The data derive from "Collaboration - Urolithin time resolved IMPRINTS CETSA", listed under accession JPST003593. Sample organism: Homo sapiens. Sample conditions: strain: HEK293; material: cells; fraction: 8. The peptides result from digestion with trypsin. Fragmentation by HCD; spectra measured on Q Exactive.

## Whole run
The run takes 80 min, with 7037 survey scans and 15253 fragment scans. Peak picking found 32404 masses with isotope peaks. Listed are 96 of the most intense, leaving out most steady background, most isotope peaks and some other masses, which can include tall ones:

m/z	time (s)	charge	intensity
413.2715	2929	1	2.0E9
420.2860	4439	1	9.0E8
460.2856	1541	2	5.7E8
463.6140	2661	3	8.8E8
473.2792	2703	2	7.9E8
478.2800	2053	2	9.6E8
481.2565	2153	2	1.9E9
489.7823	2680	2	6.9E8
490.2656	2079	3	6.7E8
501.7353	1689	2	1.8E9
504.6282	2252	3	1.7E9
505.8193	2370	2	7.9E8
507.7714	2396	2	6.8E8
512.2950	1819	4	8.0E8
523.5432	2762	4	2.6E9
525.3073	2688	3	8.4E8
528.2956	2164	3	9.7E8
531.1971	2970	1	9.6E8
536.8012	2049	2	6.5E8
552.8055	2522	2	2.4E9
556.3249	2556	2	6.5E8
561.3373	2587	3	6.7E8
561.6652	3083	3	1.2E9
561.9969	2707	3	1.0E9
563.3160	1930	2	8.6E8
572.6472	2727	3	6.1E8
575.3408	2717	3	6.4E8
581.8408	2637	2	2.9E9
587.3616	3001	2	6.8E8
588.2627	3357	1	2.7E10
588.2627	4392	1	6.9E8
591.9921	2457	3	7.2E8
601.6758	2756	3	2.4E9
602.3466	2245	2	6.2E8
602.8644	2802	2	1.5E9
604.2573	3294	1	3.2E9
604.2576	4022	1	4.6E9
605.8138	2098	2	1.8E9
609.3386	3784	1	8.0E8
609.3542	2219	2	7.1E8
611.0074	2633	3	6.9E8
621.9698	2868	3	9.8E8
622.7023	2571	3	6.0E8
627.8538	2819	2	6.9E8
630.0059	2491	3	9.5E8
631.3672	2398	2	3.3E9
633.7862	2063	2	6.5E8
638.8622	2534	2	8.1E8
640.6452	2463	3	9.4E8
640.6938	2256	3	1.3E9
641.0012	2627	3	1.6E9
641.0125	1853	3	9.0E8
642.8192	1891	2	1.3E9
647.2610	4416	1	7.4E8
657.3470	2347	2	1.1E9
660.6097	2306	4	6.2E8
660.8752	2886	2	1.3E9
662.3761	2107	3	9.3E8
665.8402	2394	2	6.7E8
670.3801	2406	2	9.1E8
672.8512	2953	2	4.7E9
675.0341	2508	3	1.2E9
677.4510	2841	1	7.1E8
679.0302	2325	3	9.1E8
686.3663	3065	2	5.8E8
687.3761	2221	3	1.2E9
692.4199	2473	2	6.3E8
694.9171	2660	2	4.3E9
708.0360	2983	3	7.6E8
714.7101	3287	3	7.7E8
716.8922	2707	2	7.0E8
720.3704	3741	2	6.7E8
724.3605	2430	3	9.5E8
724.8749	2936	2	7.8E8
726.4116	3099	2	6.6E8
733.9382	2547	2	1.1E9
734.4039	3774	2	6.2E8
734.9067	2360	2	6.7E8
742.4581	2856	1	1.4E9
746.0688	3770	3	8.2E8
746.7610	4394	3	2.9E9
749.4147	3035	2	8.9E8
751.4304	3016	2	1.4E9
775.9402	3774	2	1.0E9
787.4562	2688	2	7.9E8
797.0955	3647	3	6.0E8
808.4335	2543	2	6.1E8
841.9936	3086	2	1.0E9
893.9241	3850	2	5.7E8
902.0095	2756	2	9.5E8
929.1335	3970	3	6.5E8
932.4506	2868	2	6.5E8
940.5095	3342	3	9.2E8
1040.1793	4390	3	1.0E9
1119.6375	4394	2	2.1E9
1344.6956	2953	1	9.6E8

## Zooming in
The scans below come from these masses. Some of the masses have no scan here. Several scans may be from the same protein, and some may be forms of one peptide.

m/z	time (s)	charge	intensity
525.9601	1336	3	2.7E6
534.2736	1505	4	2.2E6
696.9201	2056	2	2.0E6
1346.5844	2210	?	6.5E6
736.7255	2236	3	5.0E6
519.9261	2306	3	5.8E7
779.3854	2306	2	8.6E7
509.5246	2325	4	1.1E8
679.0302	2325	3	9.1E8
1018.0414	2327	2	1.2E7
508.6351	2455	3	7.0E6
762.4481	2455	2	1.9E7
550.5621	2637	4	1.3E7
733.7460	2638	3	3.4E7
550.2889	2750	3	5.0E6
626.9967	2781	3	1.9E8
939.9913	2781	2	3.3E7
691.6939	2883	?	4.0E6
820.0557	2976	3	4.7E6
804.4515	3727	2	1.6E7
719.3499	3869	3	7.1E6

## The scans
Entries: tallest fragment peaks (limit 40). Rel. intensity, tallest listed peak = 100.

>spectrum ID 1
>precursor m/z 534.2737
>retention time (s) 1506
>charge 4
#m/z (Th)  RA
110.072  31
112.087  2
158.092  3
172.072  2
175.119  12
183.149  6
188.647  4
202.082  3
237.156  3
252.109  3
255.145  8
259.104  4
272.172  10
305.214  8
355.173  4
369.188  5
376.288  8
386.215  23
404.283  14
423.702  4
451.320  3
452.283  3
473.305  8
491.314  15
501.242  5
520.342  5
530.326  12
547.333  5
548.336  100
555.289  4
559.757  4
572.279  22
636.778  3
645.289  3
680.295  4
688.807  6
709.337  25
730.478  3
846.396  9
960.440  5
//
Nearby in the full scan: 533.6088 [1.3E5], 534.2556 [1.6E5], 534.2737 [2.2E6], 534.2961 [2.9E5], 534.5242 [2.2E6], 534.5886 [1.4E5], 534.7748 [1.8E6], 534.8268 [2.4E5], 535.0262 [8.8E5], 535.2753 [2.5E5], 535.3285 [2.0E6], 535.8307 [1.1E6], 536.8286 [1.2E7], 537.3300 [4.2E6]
Sequences that fit:
  (tmtpro)-VSGPLSGNSANHHADNPR [0.99]
From: Nipped-B-like protein (NIPBL, Q6KC79)
Matched peaks: y(1) = 175.119; y(2) = 272.172; y(3) = 386.215; y(4) = 501.242; y(5) = 572.279; y(6) = 709.337; y(6)(2+) = 355.173; y(7) = 846.396; y(7)(2+) = 423.702; y(8) = 960.440; y(10)(2+) = 559.757; y(12)(2+) = 645.289; y(13)(2+) = 688.807; b(1) = 404.283; b(2) = 491.314; b(3) = 548.336; y(1)-NH3 = 158.092; y(2)-NH3 = 255.145; y(3)-NH3 = 369.188; y(12)-NH3(2+) = 636.778; y(13)-NH3(2+) = 680.295; b(2)-H2O = 473.305; b(3)-H2O = 530.326; a(1) = 376.288; a(3) = 520.342; int. GN = 172.072; int. NS = 202.082; int. NH = 252.109; int. SGN = 259.104; H immonium = 110.072; R-NH3 immonium = 112.087; tag ion = 305.214

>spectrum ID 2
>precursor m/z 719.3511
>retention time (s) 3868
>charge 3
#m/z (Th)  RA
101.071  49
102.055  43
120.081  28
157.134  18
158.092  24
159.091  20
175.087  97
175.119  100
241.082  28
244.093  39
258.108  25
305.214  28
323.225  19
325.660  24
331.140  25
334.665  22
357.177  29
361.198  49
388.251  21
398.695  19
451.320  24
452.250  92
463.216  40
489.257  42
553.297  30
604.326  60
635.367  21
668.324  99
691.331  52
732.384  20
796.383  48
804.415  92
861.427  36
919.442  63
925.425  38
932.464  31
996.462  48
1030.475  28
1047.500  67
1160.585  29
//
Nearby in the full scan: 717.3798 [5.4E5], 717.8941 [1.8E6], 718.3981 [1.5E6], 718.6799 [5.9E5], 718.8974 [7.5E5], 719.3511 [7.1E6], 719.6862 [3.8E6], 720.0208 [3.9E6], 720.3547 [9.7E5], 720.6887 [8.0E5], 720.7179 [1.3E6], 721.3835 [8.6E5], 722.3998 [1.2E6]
Sequences that fit:
  (tmtpro)-M(ox)TDQEAIQDLW(ox)QWR [0.90]
From: Nucleophosmin (NPM1, P06748)
Matched peaks: y(1) = 175.119; y(2) = 361.198; y(3) = 489.257; y(4) = 691.331; y(5) = 804.415; y(6) = 919.442; y(7) = 1047.500; y(8) = 1160.585; b(1) = 452.250; b(2) = 553.297; b(3) = 668.324; b(4) = 796.383; b(5) = 925.425; b(6) = 996.462; y(1)-NH3 = 158.092; y(7)-NH3 = 1030.475; b(3)-CH4SO = 604.326; b(4)-CH4SO = 732.384; b(5)-CH4SO = 861.427; b(6)-CH4SO = 932.464; int. DQ = 244.093; int. QE = 258.108; int. W(ox)Q = 331.140; int. IQD = 357.177; Q immonium = 101.071; E immonium = 102.055; W immonium = 159.091; tag ion = 305.214

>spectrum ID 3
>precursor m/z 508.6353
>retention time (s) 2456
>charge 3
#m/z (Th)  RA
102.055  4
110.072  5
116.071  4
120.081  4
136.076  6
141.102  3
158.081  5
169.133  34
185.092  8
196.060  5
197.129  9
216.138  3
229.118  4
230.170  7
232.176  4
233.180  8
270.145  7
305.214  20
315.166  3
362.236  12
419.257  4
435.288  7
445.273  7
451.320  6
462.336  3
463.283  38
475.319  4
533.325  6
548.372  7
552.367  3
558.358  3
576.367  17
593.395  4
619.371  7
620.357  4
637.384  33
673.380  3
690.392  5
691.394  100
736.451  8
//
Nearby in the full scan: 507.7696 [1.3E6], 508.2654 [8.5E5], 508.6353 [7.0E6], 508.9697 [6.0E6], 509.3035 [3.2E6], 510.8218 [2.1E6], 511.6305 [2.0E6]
Sequences that fit:
  (tmtpro)-GTLDPVE(cam)K(tmtpro) [0.90]
From: Heat shock cognate 71 kDa protein (HSPA8, P11142)
Matched peaks: y(1) = 451.320; y(2) = 637.384; y(3) = 736.451; b(1) = 362.236; b(2) = 463.283; b(3) = 576.367; b(4) = 691.394; y(2)-H2O = 619.371; y(2)-NH3 = 620.357; b(2)-H2O = 445.273; b(3)-H2O = 558.358; b(4)-H2O = 673.380; a(2) = 435.288; a(3) = 548.372; int. PV-CO = 169.133; int. PV = 197.129; int. LD = 229.118; tag ion = 305.214

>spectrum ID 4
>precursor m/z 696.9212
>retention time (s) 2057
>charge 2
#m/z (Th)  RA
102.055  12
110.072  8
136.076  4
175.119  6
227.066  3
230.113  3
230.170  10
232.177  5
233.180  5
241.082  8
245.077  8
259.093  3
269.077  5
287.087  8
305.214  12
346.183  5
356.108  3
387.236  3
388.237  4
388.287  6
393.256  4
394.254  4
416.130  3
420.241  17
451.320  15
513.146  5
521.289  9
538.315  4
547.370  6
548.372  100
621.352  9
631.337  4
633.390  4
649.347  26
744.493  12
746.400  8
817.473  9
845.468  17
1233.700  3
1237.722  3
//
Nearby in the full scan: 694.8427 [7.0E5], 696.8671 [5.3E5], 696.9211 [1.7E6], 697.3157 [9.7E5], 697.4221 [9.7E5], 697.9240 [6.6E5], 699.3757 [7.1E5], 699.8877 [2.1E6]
Sequences that fit:
  (tmtpro)-DTQPVPK(tmtpro) [0.99]
From: Glycylpeptide N-tetradecanoyltransferase 1 (NMT1, P30419) (or a close relative)
Matched peaks: y(1) = 451.320; y(2) = 548.372; y(4) = 744.493; b(1) = 420.241; b(2) = 521.289; b(3) = 649.347; b(4) = 746.400; b(5) = 845.468; b(3)-H2O = 631.337; a(3) = 621.352; a(5) = 817.473; int. TQ = 230.113; tag ion = 305.214

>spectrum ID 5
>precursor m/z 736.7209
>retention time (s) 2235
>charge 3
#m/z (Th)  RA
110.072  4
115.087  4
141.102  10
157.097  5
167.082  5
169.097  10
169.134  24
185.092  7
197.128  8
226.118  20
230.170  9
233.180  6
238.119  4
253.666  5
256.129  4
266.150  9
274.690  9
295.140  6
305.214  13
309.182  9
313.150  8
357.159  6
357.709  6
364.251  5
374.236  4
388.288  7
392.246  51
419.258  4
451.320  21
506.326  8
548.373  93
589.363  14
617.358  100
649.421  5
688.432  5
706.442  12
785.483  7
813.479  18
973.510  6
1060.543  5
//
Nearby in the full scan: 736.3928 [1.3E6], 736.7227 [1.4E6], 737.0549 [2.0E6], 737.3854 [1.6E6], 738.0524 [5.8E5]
Sequences that fit:
  (tmtpro)-SPQPVC(cam)SPAGSEGTPK(tmtpro) picked at isotope +1 [0.90]
From: Nipped-B-like protein (NIPBL, Q6KC79)
Matched peaks: y(1) = 451.320; y(2) = 548.373; y(2)(2+) = 274.690; y(3) = 649.421; y(4) = 706.442; b(1) = 392.246; b(3) = 617.358; b(5) = 813.479; b(6) = 973.510; b(7) = 1060.543; y(4)-H2O = 688.432; a(1) = 364.251; a(3) = 589.363; a(5) = 785.483; int. PA-CO = 141.102; int. SP-CO = 157.097; int. SP-H2O = 167.082; int. PA = 169.097; int. PV-CO = 169.134; int. SP = 185.092; int. PV = 197.128; int. PQ = 226.118; int. SPA-H2O = 238.119; int. SPA = 256.129; int. SPAG = 313.150; int. PVC(cam) = 357.159; tag ion = 305.214

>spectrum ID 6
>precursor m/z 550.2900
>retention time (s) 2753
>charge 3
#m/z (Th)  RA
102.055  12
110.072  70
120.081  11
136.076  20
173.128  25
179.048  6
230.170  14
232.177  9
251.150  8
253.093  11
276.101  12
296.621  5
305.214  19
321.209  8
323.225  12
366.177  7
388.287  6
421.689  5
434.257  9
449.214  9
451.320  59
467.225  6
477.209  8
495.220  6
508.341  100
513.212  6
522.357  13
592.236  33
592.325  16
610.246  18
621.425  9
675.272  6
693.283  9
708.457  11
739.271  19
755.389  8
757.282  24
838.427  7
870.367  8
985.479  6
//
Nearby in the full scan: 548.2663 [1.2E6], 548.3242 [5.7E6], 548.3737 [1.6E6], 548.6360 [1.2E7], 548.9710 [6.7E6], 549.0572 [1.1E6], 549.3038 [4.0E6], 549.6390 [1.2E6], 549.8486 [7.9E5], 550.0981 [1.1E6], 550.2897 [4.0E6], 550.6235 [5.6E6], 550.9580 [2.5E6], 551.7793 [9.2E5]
Sequences that fit:
  EDLHDM(ox)LASLGK(tmtpro) [0.99]
From: Myosin regulatory light chain 12A (MYL12A, P19105) (or a close relative)
Matched peaks: y(1) = 451.320; y(2) = 508.341; y(3) = 621.425; y(4) = 708.457; b(4) = 495.220; b(5) = 610.246; b(6) = 757.282; b(7) = 870.367; b(4)-H2O = 477.209; b(5)-H2O = 592.236; b(5)-H2O(2+) = 296.621; b(6)-CH4SO = 693.283; b(6)-H2O = 739.271; a(1) = 102.055; a(4) = 467.225; int. LH = 251.150; int. HD = 253.093; int. DLH = 366.177; int. LHDM(ox) = 513.212; H immonium = 110.072; tag ion = 305.214

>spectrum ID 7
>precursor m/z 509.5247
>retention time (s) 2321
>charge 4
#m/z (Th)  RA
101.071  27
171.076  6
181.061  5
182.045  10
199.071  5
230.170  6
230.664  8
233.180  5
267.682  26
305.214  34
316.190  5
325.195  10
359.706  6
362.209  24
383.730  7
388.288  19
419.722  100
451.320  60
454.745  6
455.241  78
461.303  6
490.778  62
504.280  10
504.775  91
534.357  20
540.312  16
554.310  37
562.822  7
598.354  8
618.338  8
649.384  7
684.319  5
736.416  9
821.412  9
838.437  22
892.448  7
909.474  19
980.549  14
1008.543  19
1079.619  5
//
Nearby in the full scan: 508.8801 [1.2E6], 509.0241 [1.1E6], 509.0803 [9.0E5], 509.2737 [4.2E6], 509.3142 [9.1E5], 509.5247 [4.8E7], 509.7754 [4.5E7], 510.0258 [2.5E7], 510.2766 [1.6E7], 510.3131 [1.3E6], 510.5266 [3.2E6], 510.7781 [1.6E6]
Sequences that fit:
  (tmtpro)-RFDDAVVQSDM(ox)K(tmtpro) [0.99]
From: Heat shock cognate 71 kDa protein (HSPA8, P11142)
Matched peaks: y(1) = 451.320; y(2) = 598.354; b(3)(2+) = 362.209; b(4) = 838.437; b(4)(2+) = 419.722; b(5) = 909.474; b(5)(2+) = 455.241; b(6) = 1008.543; b(6)(2+) = 504.775; b(7)(2+) = 554.310; b(8)(2+) = 618.338; y(2)-CH4SO = 534.357; y(3)-CH4SO = 649.384; y(4)-CH4SO = 736.416; b(4)-NH3 = 821.412; b(5)-NH3 = 892.448; a(6) = 980.549; Q immonium = 101.071; tag ion = 305.214

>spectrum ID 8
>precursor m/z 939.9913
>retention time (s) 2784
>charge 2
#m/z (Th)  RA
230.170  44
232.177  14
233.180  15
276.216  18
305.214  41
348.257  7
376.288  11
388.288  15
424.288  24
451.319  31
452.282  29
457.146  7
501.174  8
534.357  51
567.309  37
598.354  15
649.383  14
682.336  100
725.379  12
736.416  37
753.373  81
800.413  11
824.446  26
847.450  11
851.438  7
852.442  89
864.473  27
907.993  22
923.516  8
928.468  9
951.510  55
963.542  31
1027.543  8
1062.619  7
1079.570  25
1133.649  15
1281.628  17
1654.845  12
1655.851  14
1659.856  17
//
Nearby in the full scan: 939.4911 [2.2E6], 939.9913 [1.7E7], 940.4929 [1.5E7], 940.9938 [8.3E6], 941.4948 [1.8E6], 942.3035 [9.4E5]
Compared with scan 7, the neutral mass is about 156.10 Da lighter. Shared peaks include scan 7's y(1) and y(2). Shifted by that mass: that scan's b(4) to 682.336 (b(3) here), b(5) to 753.373 (b(4) here), b(6) to 852.442 (b(5) here).
Sequences that fit:
  (tmtpro)-FDDAVVQSDM(ox)K(tmtpro) [0.99]
From: Heat shock cognate 71 kDa protein (HSPA8, P11142)
Matched peaks: y(1) = 451.319; y(2) = 598.354; y(4) = 800.413; y(5) = 928.468; y(6) = 1027.543; b(1) = 452.282; b(2) = 567.309; b(3) = 682.336; b(4) = 753.373; b(5) = 852.442; b(6) = 951.510; b(7) = 1079.570; b(9) = 1281.628; y(2)-CH4SO = 534.357; y(3)-CH4SO = 649.383; y(4)-CH4SO = 736.416; y(5)-CH4SO = 864.473; y(6)-CH4SO = 963.542; y(8)-CH4SO = 1133.649; a(1) = 424.288; a(4) = 725.379; a(5) = 824.446; a(6) = 923.516; precursor-CH4SO(2+) = 907.993; tag ion = 305.214

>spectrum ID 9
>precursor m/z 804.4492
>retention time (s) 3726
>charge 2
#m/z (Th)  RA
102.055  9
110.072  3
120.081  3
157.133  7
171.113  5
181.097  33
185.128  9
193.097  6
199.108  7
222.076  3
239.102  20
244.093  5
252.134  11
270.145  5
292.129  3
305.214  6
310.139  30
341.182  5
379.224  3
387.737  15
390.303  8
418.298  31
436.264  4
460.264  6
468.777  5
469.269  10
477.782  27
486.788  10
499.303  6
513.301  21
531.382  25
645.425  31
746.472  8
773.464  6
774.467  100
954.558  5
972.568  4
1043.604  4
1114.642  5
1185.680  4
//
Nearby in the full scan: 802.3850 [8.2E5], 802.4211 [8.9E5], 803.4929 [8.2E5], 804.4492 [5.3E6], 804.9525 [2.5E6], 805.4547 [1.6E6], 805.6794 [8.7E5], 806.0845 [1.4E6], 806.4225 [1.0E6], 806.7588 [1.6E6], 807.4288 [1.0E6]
Sequences that fit:
  (tmtpro)-IINEPTAAAIAYG [0.99]
From: Heat shock cognate 71 kDa protein (HSPA8, P11142) (or a close relative)
Matched peaks: y(2) = 239.102; y(3) = 310.139; b(1) = 418.298; b(2) = 531.382; b(3) = 645.425; b(4) = 774.467; b(6) = 972.568; b(7) = 1043.604; b(8) = 1114.642; b(9) = 1185.680; y(3)-H2O = 292.129; b(6)-H2O = 954.558; a(1) = 390.303; a(4) = 746.472; int. AI-CO = 157.133; int. PT-CO = 171.113; int. PT-H2O = 181.097; int. AI = 185.128; int. PT = 199.108; int. NE = 244.093; int. PTA-H2O = 252.134; int. PTA = 270.145; int. PTAA = 341.182; E immonium = 102.055; tag ion = 305.214

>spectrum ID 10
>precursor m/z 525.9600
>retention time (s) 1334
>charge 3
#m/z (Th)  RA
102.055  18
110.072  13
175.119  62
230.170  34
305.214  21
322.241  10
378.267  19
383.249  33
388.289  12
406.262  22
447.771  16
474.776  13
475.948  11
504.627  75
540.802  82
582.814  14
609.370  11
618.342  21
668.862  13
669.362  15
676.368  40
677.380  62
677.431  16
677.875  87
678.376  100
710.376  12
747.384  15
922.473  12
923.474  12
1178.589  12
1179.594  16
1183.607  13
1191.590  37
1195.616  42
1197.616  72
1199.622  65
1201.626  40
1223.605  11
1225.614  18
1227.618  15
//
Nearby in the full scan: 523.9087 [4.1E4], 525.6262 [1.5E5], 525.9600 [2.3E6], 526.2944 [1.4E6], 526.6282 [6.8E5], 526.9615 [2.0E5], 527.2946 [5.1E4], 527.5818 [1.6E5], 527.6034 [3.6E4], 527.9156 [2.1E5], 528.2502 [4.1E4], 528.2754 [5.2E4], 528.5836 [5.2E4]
Sequences that fit:
  (tmtpro)-TM(ox)EEASK(tmtpro)R [0.90]
From: Glycylpeptide N-tetradecanoyltransferase 1 (NMT1, P30419)
Matched peaks: y(1) = 175.119; y(4)(2+) = 383.249; y(5)(2+) = 447.771; b(1) = 406.262; y(3)-NH3 = 677.431; b(3)-CH4SO = 618.342; b(4)-CH4SO = 747.384; a(1) = 378.267; precursor-CH4SO(3+) = 504.627; E immonium = 102.055; tag ion = 305.214

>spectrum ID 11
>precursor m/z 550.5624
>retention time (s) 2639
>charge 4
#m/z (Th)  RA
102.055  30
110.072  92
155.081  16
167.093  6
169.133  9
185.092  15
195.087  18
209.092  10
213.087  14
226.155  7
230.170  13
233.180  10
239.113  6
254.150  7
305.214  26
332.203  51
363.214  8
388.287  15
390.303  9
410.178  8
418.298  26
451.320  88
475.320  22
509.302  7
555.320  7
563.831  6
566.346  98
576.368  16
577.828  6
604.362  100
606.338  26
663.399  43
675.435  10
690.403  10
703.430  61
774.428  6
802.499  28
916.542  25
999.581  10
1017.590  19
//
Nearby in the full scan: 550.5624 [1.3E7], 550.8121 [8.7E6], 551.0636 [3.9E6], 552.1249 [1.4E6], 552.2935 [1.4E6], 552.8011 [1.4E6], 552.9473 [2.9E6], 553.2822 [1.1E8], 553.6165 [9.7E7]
Sequences that fit:
  (tmtpro)-LGEVVNTHGPVEPDK(tmtpro) [0.99]
From: Glycylpeptide N-tetradecanoyltransferase 1 (NMT1, P30419)
Matched peaks: y(1) = 451.320; y(2) = 566.346; y(3) = 663.399; y(3)(2+) = 332.203; b(1) = 418.298; b(2) = 475.320; b(3) = 604.362; b(4) = 703.430; b(5) = 802.499; b(6) = 916.542; b(7) = 1017.590; b(8)(2+) = 577.828; b(9)(2+) = 606.338; y(4)-H2O = 774.428; b(7)-H2O = 999.581; a(1) = 390.303; a(3) = 576.368; a(4) = 675.435; int. GP = 155.081; int. HG-CO = 167.093; int. PD-CO = 185.092; int. HG = 195.087; int. PD = 213.087; int. TH = 239.113; int. GPV = 254.150; int. NTHG = 410.178; E immonium = 102.055; H immonium = 110.072; tag ion = 305.214

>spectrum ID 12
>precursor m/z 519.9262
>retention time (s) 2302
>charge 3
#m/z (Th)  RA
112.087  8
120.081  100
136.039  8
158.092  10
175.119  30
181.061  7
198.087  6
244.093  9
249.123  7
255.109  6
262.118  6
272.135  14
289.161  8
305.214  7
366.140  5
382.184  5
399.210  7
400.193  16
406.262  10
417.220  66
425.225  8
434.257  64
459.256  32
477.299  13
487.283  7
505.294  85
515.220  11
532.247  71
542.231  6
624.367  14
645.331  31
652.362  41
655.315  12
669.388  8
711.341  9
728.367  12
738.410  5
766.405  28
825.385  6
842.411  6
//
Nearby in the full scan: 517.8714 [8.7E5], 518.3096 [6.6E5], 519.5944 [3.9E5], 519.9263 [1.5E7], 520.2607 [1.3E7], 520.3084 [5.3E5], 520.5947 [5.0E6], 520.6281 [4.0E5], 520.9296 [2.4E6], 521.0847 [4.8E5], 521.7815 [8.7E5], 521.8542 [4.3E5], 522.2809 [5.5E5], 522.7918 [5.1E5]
Sequences that fit:
  (tmtpro)-EAFNM(ox)IDQNR [0.99]
From: Myosin regulatory light chain 12A (MYL12A, P19105) (or a close relative)
Matched peaks: y(1) = 175.119; y(2) = 289.161; y(3) = 417.220; y(4) = 532.247; y(5) = 645.331; b(1) = 434.257; b(2) = 505.294; b(3) = 652.362; b(4) = 766.405; y(1)-NH3 = 158.092; y(2)-NH3 = 272.135; y(3)-H2O = 399.210; y(3)-NH3 = 400.193; y(4)-NH3 = 515.220; y(6)-CH4SO = 728.367; y(7)-CH4SO = 842.411; b(2)-H2O = 487.283; a(1) = 406.262; a(2) = 477.299; a(3) = 624.367; a(4) = 738.410; int. DQ = 244.093; int. FN = 262.118; R-NH3 immonium = 112.087; F immonium = 120.081; tag ion = 305.214

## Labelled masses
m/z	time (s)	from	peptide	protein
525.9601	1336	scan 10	(tmtpro)-TM(ox)EEASK(tmtpro)R	NMT1
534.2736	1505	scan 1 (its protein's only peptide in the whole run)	(tmtpro)-VSGPLSGNSANHHADNPR	NIPBL (rests on one peptide)
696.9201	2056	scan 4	(tmtpro)-DTQPVPK(tmtpro)	NMT1 (or a close relative)
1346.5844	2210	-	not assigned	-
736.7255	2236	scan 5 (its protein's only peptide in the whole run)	(tmtpro)-SPQPVC(cam)SPAGSEGTPK(tmtpro) picked at isotope +1	NIPBL (rests on one peptide)
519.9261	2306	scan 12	(tmtpro)-EAFNM(ox)IDQNR	MYL12A (or a close relative)
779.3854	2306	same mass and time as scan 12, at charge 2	(tmtpro)-EAFNM(ox)IDQNR	MYL12A (or a close relative)
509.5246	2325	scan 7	(tmtpro)-RFDDAVVQSDM(ox)K(tmtpro)	HSPA8
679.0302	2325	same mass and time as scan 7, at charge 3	(tmtpro)-RFDDAVVQSDM(ox)K(tmtpro)	HSPA8
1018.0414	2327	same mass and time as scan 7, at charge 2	(tmtpro)-RFDDAVVQSDM(ox)K(tmtpro)	HSPA8
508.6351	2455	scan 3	(tmtpro)-GTLDPVE(cam)K(tmtpro)	HSPA8
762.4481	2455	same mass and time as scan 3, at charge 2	(tmtpro)-GTLDPVE(cam)K(tmtpro)	HSPA8
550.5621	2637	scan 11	(tmtpro)-LGEVVNTHGPVEPDK(tmtpro)	NMT1
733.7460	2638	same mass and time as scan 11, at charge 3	(tmtpro)-LGEVVNTHGPVEPDK(tmtpro)	NMT1
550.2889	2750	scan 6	EDLHDM(ox)LASLGK(tmtpro)	MYL12A (or a close relative)
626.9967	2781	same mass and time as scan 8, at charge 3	(tmtpro)-FDDAVVQSDM(ox)K(tmtpro)	HSPA8
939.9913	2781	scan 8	(tmtpro)-FDDAVVQSDM(ox)K(tmtpro)	HSPA8
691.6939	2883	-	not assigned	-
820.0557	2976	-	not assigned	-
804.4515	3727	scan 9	(tmtpro)-IINEPTAAAIAYG	HSPA8 (or a close relative)
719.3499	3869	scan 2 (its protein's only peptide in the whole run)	(tmtpro)-M(ox)TDQEAIQDLW(ox)QWR	NPM1 (rests on one peptide)

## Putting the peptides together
- Scans 1 and 5: 2 peptides of Nipped-B-like protein (NIPBL, Q6KC79). These scans cover residues 223-240 and 274-289 of its 2804 residues.
- Scans 3, 7, 8 and 9: 4 peptides of Heat shock cognate 71 kDa protein (HSPA8, P11142). These scans cover residues 77-88, 172-184 and 312-319 of its 646 residues. 1 of the peptides could also come from a close relative.
- Scans 4, 10 and 11: 3 peptides of Glycylpeptide N-tetradecanoyltransferase 1 (NMT1, P30419). These scans cover residues 108-115 and 121-142 of its 496 residues. 1 of the peptides could also come from a close relative.
- Scans 6 and 12: 2 peptides of Myosin regulatory light chain 12A (MYL12A, P19105). These scans cover residues 35-44 and 51-62 of its 171 residues. Each could also come from a close relative.